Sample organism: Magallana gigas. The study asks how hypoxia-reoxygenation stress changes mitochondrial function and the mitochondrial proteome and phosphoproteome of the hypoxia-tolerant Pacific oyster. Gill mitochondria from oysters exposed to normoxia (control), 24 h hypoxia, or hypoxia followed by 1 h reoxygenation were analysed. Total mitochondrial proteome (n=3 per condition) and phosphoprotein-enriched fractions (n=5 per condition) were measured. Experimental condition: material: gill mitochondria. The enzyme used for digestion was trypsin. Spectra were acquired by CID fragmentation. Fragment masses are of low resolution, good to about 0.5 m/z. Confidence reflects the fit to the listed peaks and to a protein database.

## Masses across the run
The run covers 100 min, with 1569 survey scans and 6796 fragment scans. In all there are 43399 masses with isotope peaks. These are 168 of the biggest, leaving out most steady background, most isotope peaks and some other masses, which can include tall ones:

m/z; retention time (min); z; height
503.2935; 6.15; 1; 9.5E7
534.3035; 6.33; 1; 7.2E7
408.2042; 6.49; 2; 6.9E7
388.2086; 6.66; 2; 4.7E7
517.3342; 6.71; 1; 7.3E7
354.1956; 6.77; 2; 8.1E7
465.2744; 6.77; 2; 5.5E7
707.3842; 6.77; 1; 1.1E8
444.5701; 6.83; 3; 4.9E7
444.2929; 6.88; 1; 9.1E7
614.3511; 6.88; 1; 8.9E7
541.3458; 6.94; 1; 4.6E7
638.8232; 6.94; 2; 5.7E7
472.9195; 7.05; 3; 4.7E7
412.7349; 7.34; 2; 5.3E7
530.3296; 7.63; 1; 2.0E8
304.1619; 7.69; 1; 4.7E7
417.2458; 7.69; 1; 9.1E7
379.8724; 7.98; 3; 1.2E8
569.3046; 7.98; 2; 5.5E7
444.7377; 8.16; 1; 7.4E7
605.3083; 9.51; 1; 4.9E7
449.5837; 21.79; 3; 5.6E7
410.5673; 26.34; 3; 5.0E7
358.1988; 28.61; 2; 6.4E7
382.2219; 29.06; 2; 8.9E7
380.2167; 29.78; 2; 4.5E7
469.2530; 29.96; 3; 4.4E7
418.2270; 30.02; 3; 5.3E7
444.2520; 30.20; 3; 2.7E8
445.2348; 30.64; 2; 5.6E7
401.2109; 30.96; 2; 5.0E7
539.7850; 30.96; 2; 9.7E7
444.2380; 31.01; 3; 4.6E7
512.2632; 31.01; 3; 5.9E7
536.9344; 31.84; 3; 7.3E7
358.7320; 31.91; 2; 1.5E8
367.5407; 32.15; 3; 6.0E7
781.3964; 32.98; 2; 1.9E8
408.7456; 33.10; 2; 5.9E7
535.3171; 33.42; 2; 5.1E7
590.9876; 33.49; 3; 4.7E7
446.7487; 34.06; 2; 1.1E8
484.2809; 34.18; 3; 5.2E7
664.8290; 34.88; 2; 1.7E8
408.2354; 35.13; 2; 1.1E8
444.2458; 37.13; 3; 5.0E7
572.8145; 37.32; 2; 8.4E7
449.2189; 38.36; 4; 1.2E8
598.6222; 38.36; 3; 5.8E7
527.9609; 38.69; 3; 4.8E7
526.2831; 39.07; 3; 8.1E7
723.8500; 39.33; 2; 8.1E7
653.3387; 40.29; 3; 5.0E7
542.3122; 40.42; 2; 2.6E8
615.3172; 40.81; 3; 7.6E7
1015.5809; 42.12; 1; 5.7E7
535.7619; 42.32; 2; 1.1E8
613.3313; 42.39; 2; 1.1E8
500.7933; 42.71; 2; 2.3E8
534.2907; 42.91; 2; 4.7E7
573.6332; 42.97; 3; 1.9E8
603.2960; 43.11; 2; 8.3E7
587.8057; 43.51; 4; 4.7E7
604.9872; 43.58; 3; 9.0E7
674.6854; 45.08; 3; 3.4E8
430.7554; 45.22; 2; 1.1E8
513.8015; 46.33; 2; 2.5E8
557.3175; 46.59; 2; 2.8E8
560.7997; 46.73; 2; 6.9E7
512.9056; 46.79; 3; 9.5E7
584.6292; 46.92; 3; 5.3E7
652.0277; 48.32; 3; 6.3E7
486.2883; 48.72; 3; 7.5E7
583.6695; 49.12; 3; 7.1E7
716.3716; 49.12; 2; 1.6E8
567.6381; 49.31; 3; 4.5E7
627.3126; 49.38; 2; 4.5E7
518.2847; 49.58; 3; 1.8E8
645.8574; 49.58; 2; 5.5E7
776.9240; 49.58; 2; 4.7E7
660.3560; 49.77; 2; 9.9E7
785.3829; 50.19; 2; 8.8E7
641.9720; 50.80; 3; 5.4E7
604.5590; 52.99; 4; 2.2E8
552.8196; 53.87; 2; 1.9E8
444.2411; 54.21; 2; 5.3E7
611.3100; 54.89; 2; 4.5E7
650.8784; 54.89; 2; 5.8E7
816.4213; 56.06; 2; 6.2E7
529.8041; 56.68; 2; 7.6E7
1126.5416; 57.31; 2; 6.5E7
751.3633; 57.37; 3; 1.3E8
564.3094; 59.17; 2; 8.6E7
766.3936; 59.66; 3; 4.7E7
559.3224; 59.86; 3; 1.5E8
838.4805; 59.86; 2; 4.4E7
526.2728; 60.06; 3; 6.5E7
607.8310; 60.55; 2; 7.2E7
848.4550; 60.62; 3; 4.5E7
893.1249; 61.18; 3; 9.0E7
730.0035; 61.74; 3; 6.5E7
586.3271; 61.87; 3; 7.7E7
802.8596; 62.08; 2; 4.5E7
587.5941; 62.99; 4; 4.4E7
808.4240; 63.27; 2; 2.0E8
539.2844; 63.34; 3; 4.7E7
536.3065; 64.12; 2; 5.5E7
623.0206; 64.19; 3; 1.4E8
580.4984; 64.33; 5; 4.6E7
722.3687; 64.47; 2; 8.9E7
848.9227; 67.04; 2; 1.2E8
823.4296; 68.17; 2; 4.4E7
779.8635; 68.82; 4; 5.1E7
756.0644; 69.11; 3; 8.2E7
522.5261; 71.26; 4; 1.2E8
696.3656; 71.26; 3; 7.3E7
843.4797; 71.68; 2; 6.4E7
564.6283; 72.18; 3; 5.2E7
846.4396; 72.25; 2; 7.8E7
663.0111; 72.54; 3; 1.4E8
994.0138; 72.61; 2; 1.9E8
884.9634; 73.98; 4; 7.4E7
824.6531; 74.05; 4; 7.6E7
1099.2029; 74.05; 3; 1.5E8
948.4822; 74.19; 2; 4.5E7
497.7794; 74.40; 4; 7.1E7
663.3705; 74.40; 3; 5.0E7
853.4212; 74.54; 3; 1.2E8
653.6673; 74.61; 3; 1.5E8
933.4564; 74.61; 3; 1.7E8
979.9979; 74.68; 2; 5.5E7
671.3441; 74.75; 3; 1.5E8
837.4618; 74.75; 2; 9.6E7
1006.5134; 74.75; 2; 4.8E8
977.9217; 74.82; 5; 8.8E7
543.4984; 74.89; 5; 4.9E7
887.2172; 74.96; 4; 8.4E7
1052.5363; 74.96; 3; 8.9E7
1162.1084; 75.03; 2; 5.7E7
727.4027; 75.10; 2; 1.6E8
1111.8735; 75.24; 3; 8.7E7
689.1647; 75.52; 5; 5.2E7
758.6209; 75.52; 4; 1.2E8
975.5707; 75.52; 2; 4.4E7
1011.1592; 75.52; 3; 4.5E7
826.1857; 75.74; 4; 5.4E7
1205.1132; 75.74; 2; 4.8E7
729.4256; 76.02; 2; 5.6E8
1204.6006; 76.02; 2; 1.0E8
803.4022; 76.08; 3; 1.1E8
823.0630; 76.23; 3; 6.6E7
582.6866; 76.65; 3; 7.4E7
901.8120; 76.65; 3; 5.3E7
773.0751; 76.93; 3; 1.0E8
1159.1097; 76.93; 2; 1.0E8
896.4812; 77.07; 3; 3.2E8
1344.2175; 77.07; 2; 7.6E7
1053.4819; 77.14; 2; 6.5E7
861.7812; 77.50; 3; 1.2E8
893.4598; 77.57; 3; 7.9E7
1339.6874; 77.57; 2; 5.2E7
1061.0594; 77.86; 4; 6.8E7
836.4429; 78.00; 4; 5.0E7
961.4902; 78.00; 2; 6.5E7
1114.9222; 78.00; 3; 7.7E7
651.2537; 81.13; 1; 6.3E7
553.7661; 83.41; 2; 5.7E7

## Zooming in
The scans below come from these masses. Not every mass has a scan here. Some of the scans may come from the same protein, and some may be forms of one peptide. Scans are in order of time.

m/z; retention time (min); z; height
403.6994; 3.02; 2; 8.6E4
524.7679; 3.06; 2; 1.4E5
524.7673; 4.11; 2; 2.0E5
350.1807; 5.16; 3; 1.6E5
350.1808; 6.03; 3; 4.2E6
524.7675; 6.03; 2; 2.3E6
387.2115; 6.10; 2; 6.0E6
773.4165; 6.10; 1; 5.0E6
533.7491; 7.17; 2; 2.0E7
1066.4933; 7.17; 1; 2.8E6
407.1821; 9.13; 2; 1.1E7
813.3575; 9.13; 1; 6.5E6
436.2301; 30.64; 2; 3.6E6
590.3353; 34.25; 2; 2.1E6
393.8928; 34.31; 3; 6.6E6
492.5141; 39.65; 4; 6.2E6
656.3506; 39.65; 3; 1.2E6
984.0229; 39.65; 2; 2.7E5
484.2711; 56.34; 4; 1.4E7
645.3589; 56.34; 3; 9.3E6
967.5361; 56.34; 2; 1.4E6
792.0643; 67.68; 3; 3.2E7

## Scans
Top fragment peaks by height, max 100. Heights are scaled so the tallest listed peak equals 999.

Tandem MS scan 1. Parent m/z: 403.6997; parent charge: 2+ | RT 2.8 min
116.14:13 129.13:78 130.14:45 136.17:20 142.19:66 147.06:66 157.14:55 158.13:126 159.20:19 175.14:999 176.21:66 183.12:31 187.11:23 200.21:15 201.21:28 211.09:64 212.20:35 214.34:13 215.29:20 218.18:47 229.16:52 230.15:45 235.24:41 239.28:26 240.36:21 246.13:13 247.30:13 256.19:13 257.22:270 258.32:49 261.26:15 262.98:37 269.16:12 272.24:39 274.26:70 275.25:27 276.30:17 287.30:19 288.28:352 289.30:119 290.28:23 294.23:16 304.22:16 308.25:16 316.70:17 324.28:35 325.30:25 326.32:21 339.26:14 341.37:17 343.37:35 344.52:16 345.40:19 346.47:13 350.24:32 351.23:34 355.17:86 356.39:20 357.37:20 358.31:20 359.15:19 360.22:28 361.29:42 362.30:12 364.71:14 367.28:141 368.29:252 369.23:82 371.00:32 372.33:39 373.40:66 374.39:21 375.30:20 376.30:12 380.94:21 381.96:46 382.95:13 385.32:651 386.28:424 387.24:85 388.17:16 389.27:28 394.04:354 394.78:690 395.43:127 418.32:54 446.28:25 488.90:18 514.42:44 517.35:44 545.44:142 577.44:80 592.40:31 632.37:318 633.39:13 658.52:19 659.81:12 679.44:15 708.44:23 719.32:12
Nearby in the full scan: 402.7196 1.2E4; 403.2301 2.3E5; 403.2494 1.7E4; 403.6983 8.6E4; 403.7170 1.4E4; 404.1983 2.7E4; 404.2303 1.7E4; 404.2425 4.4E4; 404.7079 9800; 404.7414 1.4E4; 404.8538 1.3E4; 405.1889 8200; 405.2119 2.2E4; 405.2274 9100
Sequences that fit:
#1 SSDVEAAK (99%)
Source protein: Cytochrome b-c1 complex subunit 2, mitochondrial (A0A8W8MH45, Magallana gigas)
Fragment matches: 218.18 is y2, 418.32 is y4, 517.35 is y5, 632.37 is y6, 175.14 is b2, 389.27 is b4, 129.13 is y1-H2O, 157.14 is b2-H2O, 158.13 is b2-NH3, 394.78 is p-H2O++, 633.39 is y6 M+1

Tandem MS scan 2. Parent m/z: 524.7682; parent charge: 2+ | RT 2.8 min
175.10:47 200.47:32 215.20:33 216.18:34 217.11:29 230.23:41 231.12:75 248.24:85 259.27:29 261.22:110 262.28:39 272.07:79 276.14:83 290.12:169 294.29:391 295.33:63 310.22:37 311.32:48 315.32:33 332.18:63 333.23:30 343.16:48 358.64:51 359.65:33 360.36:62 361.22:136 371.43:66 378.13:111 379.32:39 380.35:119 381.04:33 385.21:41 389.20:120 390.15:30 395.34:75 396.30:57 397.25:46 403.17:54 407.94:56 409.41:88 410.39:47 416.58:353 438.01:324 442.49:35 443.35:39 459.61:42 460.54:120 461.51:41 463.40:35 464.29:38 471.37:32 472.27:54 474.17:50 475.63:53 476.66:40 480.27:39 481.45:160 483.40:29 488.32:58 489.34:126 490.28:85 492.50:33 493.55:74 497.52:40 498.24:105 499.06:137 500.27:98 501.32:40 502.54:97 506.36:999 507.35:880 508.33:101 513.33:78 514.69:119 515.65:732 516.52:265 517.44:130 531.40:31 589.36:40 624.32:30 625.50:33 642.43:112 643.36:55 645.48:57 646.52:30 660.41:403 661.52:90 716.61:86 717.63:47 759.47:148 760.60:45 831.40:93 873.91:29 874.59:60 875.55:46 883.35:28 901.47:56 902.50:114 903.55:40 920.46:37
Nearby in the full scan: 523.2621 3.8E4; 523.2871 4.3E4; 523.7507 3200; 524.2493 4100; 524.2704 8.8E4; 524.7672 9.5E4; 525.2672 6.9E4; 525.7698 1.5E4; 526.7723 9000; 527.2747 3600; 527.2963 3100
Against scan 1, the neutral mass is about 242.14 Da heavier. Recurring here: scan 1's b2. Shifted by that mass: scan 1's y4 to 660.41 (y6 here), y5 to 759.47 (y7 here).
Sequences that fit:
#1 SSDVEAAKNK (99%)
Source protein: Cytochrome b-c1 complex subunit 2, mitochondrial (A0A8W8MH45, Magallana gigas)
Fragment matches: 261.22 is y2, 531.40 is y5, 660.41 is y6, 759.47 is y7, 380.35 is y7++, 438.01 is y8++, 481.45 is y9++, 175.10 is b2, 290.12 is b3, 589.36 is b6, 902.50 is b9, 272.07 is b3-H2O, 361.22 is a4, 389.20 is b4 or y3, 515.65 is p-H2O++, 661.52 is y6 M+1, 760.60 is y7 M+1, 903.55 is b9 M+1

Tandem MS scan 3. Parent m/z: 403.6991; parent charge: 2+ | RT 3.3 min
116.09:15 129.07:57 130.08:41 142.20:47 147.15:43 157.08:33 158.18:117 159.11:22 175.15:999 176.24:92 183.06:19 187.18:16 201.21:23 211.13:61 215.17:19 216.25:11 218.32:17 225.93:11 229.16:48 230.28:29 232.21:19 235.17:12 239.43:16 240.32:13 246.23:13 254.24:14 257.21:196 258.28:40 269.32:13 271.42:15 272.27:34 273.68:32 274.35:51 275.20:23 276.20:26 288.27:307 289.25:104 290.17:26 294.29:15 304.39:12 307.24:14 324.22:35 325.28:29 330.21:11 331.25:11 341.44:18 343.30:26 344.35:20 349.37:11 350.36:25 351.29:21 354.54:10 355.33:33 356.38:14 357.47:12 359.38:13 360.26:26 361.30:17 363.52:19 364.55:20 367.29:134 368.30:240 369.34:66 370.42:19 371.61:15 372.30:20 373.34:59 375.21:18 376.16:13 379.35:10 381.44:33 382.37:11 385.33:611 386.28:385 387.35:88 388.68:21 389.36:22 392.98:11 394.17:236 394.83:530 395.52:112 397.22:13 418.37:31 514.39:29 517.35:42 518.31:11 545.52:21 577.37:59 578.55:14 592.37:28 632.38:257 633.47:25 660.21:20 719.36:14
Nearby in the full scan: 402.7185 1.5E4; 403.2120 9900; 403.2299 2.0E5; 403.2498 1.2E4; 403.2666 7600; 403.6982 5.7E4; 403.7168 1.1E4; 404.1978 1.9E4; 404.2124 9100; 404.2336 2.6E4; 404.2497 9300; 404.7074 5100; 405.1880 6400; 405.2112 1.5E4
The same precursor as scan 1. The peaks in common include that scan's b2, b4, y4, y5 and y6.
Sequences that fit:
#1 SSDVEAAK (99%)
Source protein: Cytochrome b-c1 complex subunit 2, mitochondrial (A0A8W8MH45, Magallana gigas)
Fragment matches: 289.25 is y3, 418.37 is y4, 517.35 is y5, 632.38 is y6, 360.26 is y7++, 175.15 is b2, 290.17 is b3, 389.36 is b4, 157.08 is b2-H2O, 394.83 is p-H2O++, 395.52 is p-NH3++, 633.47 is y6 M+1

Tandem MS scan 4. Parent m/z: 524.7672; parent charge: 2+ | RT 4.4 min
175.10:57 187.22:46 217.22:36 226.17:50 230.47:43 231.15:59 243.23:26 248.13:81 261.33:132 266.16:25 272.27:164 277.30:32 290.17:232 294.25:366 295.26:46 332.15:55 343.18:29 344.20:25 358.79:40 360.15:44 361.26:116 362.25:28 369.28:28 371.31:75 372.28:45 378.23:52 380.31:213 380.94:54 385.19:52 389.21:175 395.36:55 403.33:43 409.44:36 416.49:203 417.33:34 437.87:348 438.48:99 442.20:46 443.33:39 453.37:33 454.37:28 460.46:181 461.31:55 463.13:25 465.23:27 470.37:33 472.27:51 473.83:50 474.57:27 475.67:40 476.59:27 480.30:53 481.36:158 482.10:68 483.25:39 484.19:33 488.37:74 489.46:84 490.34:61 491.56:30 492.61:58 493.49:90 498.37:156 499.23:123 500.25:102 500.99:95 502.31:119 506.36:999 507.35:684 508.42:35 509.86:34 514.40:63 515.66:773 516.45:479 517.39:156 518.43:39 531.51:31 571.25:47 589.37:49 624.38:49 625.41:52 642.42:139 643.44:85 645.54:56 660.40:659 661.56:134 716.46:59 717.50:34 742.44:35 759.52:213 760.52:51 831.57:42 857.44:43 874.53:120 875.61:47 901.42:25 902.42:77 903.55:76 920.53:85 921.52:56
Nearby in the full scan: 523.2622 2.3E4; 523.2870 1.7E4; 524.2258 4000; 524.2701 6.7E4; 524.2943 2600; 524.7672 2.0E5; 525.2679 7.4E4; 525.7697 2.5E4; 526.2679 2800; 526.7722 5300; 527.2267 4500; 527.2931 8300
Same precursor as scan 2, but 2 min later. Shared peaks include scan 2's b6, b9, y2, y6, y7, y7++, y8++ and y9++.
Sequences that fit:
#1 SSDVEAAKNK (99%)
Source protein: Cytochrome b-c1 complex subunit 2, mitochondrial (A0A8W8MH45, Magallana gigas)
Fragment matches: 261.33 is y2, 460.46 is y4, 660.40 is y6, 759.52 is y7, 380.31 is y7++, 874.53 is y8, 437.87 is y8++, 481.36 is y9++, 175.10 is b2, 290.17 is b3, 389.21 is b4, 589.37 is b6, 902.42 is b9, 243.23 is y2-H2O, 514.40 is y5-NH3, 742.44 is y7-NH3, 272.27 is b3-H2O, 361.26 is a4, 642.42 is y6-H2O or b7-H2O, 515.66 is p-H2O++, 461.31 is y4 M+1, 661.56 is y6 M+1, 760.52 is y7 M+1, 875.61 is y8 M+1

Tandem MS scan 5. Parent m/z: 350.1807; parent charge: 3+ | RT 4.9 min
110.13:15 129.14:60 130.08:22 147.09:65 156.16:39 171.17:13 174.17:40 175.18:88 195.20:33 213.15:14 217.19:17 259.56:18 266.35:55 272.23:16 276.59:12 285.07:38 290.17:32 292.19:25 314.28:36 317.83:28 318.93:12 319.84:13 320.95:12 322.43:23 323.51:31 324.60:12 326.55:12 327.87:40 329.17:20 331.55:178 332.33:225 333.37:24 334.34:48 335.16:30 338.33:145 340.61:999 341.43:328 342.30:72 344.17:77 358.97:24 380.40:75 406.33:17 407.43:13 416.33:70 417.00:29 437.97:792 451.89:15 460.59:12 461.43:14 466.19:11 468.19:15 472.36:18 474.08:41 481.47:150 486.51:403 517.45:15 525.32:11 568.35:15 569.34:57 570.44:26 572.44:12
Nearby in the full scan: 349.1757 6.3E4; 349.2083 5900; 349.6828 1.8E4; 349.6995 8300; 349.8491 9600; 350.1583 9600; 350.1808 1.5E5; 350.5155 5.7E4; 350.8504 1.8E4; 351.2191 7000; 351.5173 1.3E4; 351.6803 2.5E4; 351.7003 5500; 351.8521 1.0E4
Same neutral mass as scan 4, at another charge. Shared peaks include scan 4's b2, b3, y7++, y8++ and y9++.
Sequences that fit:
#1 SSDVEAAKNK (98%)
Source protein: Cytochrome b-c1 complex subunit 2, mitochondrial (A0A8W8MH45, Magallana gigas)
Fragment matches: 266.35 is y5++, 380.40 is y7++, 437.97 is y8++, 481.47 is y9++, 175.18 is b2, 290.17 is b3, 129.14 is y1-H2O

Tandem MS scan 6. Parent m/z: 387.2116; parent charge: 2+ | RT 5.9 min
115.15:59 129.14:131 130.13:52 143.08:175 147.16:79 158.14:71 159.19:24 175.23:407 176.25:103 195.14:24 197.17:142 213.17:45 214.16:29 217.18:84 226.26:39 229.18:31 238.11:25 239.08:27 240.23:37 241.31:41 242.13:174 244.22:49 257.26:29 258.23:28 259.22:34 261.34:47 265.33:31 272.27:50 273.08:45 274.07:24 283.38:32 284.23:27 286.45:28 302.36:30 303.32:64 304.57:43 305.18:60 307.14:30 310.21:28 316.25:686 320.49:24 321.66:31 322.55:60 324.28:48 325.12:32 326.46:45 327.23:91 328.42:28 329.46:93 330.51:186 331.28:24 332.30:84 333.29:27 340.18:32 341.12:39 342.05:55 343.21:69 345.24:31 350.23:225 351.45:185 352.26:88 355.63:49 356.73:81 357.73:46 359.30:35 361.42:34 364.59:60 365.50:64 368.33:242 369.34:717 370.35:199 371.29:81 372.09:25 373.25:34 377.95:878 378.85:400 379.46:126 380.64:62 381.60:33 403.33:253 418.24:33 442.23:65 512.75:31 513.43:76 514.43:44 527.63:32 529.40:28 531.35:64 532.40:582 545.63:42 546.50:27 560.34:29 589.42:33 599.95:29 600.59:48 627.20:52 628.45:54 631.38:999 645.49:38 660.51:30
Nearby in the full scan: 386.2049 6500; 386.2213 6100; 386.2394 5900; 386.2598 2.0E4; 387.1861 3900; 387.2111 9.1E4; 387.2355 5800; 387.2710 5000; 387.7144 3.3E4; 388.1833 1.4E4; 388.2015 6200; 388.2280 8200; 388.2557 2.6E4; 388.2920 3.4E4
Sequences that fit:
#1 AAVEAANK (99%)
Source protein: Cytochrome b-c1 complex subunit 2, mitochondrial (A0A8W8MH45, Magallana gigas)
Fragment matches: 147.16 is y1, 261.34 is y2, 332.30 is y3, 403.33 is y4, 532.40 is y5, 631.38 is y6, 316.25 is y6++, 143.08 is b2, 242.13 is b3, 442.23 is b5, 129.14 is y1-H2O, 115.15 is a2, 377.95 is p-H2O++

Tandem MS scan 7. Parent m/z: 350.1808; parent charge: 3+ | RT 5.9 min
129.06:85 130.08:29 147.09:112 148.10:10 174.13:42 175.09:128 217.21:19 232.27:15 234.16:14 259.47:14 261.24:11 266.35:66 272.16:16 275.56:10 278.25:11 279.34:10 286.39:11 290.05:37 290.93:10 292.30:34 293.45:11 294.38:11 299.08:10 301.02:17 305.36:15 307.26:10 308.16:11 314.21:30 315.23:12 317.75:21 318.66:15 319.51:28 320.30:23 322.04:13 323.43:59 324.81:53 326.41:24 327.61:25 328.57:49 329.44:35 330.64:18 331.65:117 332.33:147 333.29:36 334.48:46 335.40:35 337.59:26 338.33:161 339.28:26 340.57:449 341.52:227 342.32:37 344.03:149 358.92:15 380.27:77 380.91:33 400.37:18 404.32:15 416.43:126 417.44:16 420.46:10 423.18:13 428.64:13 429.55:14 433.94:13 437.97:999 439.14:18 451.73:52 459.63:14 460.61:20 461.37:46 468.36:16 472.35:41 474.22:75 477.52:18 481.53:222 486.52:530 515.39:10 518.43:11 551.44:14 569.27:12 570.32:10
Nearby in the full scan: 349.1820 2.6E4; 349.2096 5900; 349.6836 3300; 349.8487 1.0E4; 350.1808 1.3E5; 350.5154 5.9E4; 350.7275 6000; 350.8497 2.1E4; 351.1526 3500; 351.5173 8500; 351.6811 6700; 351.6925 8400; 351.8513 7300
The same precursor as scan 5. Recurring here: that scan's b2, b3, y5++, y7++, y8++ and y9++.
Sequences that fit:
#1 SSDVEAAKNK (90%)
#2 SSDVEAKANK (5%)
The peaks leave doubt about the order of one residue pair.
Source protein: Cytochrome b-c1 complex subunit 2, mitochondrial (A0A8W8MH45, Magallana gigas)
Fragment matches (first sequence): 147.09 is y1, 266.35 is y5++, 380.27 is y7++, 437.97 is y8++, 481.53 is y9++, 175.09 is b2, 290.05 is b3, 451.73 is b9++, 129.06 is y1-H2O

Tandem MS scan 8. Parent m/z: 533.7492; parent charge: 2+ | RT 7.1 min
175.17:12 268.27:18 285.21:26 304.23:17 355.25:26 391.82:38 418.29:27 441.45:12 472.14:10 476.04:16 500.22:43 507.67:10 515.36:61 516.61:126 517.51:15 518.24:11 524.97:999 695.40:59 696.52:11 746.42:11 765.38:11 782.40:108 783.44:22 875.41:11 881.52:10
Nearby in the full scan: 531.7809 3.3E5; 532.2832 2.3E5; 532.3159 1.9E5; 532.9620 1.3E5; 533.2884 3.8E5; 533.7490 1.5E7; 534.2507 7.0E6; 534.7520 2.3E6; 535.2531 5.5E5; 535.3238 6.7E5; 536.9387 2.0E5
Sequences that fit:
#1 QGVSYNNER (99%)
Source protein: Cytochrome b-c1 complex subunit 2, mitochondrial (A0A8W8MH45, Magallana gigas)
Fragment matches: 175.17 is y1, 304.23 is y2, 418.29 is y3, 695.40 is y5, 782.40 is y6, 391.82 is y6++, 285.21 is b3, 515.36 is y4-NH3, 355.25 is b4-NH3, 524.97 is p-H2O++, 696.52 is y5 M+1, 783.44 is y6 M+1

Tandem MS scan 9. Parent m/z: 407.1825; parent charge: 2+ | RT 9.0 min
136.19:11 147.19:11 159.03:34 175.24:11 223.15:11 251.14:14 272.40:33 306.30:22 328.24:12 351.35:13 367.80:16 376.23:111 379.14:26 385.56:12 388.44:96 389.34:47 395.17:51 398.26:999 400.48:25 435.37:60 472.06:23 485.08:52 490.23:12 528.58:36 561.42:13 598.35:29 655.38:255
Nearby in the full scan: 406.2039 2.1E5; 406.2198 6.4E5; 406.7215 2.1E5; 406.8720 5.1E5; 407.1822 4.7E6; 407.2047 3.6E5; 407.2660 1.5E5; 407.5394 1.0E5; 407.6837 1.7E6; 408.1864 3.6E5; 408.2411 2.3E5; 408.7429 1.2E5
Sequences that fit:
#1 GTGYEMR (99%)
Source protein: Cytochrome b-c1 complex subunit 2, mitochondrial (A0A8W8MH45, Magallana gigas)
Fragment matches: 306.30 is y2, 435.37 is y3, 598.35 is y4, 655.38 is y5, 159.03 is b2, 379.14 is b4, 398.26 is p-H2O++

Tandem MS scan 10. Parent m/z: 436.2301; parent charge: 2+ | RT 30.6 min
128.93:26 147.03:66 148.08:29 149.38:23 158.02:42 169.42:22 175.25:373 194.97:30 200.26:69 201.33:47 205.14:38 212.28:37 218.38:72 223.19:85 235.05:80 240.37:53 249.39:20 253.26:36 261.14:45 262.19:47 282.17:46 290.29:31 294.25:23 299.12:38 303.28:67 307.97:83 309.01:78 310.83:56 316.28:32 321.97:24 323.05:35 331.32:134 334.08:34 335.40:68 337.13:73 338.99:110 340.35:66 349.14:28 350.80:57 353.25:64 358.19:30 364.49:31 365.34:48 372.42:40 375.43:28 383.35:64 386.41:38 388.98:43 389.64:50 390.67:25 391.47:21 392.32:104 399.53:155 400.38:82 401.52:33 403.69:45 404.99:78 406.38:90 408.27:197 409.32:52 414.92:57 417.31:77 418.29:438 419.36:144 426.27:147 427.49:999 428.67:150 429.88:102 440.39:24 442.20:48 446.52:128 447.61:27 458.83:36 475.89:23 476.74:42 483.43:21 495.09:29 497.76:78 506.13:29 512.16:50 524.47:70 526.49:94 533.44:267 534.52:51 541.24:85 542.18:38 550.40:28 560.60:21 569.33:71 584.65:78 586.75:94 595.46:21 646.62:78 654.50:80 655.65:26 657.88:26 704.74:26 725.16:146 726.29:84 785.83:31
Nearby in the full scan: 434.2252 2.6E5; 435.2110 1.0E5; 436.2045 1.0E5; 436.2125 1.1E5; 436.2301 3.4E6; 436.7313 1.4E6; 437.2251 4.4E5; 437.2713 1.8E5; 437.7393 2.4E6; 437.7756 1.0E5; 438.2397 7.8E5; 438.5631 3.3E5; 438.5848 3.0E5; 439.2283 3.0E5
Sequences that fit:
#1 TPLNDPSK (95%)
Source protein: HD domain-containing protein (A0A8W8P673, Magallana gigas)
Fragment matches: 331.32 is y3, 426.27 is b4, 541.24 is b5, 294.25 is b3-H2O, 408.27 is b4-H2O, 427.49 is p-H2O++, 542.18 is b5 M+1

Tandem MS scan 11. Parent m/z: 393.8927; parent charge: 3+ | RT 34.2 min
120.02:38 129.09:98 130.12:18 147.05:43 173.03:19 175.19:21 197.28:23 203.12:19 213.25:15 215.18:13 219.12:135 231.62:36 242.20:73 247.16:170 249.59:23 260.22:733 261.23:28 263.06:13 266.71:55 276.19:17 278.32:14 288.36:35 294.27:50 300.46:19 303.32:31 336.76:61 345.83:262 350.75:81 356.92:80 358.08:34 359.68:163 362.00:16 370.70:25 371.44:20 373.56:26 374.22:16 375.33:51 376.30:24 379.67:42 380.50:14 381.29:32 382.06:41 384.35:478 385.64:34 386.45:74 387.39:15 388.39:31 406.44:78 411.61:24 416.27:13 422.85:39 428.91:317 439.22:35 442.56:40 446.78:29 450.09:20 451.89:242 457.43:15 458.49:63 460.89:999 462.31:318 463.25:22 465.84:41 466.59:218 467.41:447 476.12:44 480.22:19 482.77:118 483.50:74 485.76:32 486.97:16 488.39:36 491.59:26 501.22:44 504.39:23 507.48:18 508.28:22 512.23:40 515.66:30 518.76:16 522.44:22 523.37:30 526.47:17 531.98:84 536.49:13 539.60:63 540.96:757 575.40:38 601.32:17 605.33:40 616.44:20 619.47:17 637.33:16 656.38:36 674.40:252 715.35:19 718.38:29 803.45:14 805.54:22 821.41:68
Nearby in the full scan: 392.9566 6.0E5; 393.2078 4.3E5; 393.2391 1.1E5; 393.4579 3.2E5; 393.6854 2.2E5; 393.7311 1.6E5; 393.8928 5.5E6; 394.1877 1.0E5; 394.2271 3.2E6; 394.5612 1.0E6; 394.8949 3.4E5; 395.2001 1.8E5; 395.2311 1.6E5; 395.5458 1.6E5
Sequences that fit:
#1 VFKETLSDIK (99%)
Source protein: Cytochrome b-c1 complex subunit 2, mitochondrial (A0A8W8MH45, Magallana gigas)
Fragment matches: 147.05 is y1, 260.22 is y2, 462.31 is y4, 575.40 is y5, 467.41 is y8++, 540.96 is y9++, 247.16 is b2, 504.39 is b4, 605.33 is b5, 718.38 is b6, 359.68 is b6++, 460.89 is b8++, 129.09 is y1-H2O, 531.98 is y9-H2O++, 350.75 is b6-H2O++, 451.89 is b8-H2O++, 219.12 is a2, 120.02 is immonium F, 463.25 is y4 M+1

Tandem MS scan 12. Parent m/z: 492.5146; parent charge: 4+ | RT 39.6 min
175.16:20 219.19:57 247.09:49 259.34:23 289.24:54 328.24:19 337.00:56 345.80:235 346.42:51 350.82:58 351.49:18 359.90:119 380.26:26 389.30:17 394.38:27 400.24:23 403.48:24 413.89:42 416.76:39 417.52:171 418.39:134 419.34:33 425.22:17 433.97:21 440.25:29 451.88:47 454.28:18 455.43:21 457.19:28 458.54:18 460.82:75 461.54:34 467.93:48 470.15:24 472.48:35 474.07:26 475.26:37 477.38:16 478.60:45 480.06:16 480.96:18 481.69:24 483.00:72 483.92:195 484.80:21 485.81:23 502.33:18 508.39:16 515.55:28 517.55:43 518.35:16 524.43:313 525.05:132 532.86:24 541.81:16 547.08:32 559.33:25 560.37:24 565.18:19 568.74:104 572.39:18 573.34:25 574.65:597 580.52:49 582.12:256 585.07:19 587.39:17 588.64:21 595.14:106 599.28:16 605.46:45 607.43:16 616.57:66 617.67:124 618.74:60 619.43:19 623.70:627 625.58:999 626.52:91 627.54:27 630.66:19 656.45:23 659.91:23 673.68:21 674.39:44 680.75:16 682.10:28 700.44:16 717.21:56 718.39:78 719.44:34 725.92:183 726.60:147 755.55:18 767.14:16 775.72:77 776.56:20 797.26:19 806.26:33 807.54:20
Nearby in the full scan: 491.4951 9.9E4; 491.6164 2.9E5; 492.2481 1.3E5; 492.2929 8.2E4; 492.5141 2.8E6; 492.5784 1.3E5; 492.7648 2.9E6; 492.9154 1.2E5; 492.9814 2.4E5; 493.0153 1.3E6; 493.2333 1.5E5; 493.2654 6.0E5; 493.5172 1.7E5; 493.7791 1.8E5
Compared with scan 11, this peptide measures about 787.37 Da heavier. Recurring here: scan 11's b2, b5, b6 and b6++.
Sequences that fit:
#1 VFKETLSDIKSSDVEAAK (99%)
Source protein: Cytochrome b-c1 complex subunit 2, mitochondrial (A0A8W8MH45, Magallana gigas)
Fragment matches: 289.24 is y3, 524.43 is y10++, 582.12 is y11++, 625.58 is y12++, 417.52 is y12+++, 574.65 is y16+++, 623.70 is y17+++, 247.09 is b2, 605.46 is b5, 718.39 is b6, 359.90 is b6++, 725.92 is b13++, 219.19 is a2

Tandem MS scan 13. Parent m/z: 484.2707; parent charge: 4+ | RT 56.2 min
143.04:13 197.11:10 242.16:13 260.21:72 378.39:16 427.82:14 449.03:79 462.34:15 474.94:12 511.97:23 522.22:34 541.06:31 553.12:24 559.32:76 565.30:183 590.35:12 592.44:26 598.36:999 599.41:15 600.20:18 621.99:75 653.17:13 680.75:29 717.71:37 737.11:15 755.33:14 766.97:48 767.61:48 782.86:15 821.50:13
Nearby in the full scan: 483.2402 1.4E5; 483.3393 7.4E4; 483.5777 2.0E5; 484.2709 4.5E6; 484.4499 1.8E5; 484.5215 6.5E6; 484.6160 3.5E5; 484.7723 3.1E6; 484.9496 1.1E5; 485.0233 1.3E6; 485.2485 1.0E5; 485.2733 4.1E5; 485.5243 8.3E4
Sequences that fit:
#1 AAVEAANKVFKETLSDIK (99%)
Source protein: Cytochrome b-c1 complex subunit 2, mitochondrial (A0A8W8MH45, Magallana gigas)
Fragment matches: 260.21 is y2, 541.06 is y9++, 522.22 is y14+++, 598.36 is y16+++, 680.75 is b13++, 565.30 is b11++ or y15+++

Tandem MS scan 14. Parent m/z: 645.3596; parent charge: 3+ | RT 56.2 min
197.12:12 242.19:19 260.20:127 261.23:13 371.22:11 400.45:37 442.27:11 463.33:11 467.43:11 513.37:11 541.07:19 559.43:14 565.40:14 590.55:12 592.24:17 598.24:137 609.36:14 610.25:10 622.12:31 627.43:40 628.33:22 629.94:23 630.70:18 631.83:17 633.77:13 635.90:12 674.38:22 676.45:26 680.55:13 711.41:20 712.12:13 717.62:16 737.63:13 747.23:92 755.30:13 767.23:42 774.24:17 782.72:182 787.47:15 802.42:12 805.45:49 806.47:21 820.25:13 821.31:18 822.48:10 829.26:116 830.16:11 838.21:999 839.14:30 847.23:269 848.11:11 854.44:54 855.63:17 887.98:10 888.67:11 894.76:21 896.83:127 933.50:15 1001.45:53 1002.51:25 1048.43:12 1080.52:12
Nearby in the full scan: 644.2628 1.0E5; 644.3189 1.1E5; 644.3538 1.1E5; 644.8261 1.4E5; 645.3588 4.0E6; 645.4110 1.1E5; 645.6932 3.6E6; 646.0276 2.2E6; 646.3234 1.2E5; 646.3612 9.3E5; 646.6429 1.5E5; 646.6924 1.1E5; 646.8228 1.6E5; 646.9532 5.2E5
Compared with scan 11, this peptide measures about 754.40 Da heavier. The peaks in common include scan 11's y2. Shifted by that mass, divided by the ion's charge: scan 11's b2 to 1001.45 (b10 here), b8++ to 838.21 (b16++ here).
Sequences that fit:
#1 AAVEAANKVFKETLSDIK (99%)
Source protein: Cytochrome b-c1 complex subunit 2, mitochondrial (A0A8W8MH45, Magallana gigas)
Fragment matches: 260.20 is y2, 676.45 is y6, 805.45 is y7, 711.41 is y12++, 747.23 is y13++, 782.72 is y14++, 847.23 is y15++, 896.83 is y16++, 598.24 is y16+++, 627.43 is b7, 854.44 is b9, 1001.45 is b10, 629.94 is b12++, 838.21 is b16++, 894.76 is b17++, 829.26 is b16-H2O++ or b16-NH3++, 628.33 is b7 M+1, 806.47 is y7 M+1, 855.63 is b9 M+1, 1002.51 is b10 M+1

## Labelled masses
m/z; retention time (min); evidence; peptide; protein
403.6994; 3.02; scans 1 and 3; SSDVEAAK; Cytochrome b-c1 complex subunit 2, mitochondrial (A0A8W8MH45)
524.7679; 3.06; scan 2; SSDVEAAKNK; Cytochrome b-c1 complex subunit 2, mitochondrial (A0A8W8MH45)
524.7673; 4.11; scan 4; SSDVEAAKNK; Cytochrome b-c1 complex subunit 2, mitochondrial (A0A8W8MH45)
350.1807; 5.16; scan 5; SSDVEAAKNK; Cytochrome b-c1 complex subunit 2, mitochondrial (A0A8W8MH45)
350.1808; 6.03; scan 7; SSDVEAAKNK; Cytochrome b-c1 complex subunit 2, mitochondrial (A0A8W8MH45)
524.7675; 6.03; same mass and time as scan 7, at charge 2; SSDVEAAKNK; Cytochrome b-c1 complex subunit 2, mitochondrial (A0A8W8MH45)
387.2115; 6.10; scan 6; AAVEAANK; Cytochrome b-c1 complex subunit 2, mitochondrial (A0A8W8MH45)
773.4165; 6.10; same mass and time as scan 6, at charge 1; AAVEAANK; Cytochrome b-c1 complex subunit 2, mitochondrial (A0A8W8MH45)
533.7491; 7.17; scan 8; QGVSYNNER; Cytochrome b-c1 complex subunit 2, mitochondrial (A0A8W8MH45)
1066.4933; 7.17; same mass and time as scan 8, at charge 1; QGVSYNNER; Cytochrome b-c1 complex subunit 2, mitochondrial (A0A8W8MH45)
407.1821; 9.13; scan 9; GTGYEMR; Cytochrome b-c1 complex subunit 2, mitochondrial (A0A8W8MH45)
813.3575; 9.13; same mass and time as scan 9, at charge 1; GTGYEMR; Cytochrome b-c1 complex subunit 2, mitochondrial (A0A8W8MH45)
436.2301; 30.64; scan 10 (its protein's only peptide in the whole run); TPLNDPSK; HD domain-containing protein (A0A8W8P673) (rests on one peptide)
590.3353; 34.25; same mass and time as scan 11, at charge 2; VFKETLSDIK; Cytochrome b-c1 complex subunit 2, mitochondrial (A0A8W8MH45)
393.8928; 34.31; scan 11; VFKETLSDIK; Cytochrome b-c1 complex subunit 2, mitochondrial (A0A8W8MH45)
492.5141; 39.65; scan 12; VFKETLSDIKSSDVEAAK; Cytochrome b-c1 complex subunit 2, mitochondrial (A0A8W8MH45)
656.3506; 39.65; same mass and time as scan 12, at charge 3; VFKETLSDIKSSDVEAAK; Cytochrome b-c1 complex subunit 2, mitochondrial (A0A8W8MH45)
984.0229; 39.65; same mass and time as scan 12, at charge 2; VFKETLSDIKSSDVEAAK; Cytochrome b-c1 complex subunit 2, mitochondrial (A0A8W8MH45)
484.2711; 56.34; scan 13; AAVEAANKVFKETLSDIK; Cytochrome b-c1 complex subunit 2, mitochondrial (A0A8W8MH45)
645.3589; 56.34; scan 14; AAVEAANKVFKETLSDIK; Cytochrome b-c1 complex subunit 2, mitochondrial (A0A8W8MH45)
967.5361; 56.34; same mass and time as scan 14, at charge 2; AAVEAANKVFKETLSDIK; Cytochrome b-c1 complex subunit 2, mitochondrial (A0A8W8MH45)
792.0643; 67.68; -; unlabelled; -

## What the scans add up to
- Scans 1, 2, 3, 4, 5, 6, 7, 8, 9, 11, 12, 13 and 14: 8 peptides of Cytochrome b-c1 complex subunit 2, mitochondrial (A0A8W8MH45, Magallana gigas). These scans cover residues 311-319 and 381-415 of its 484 residues.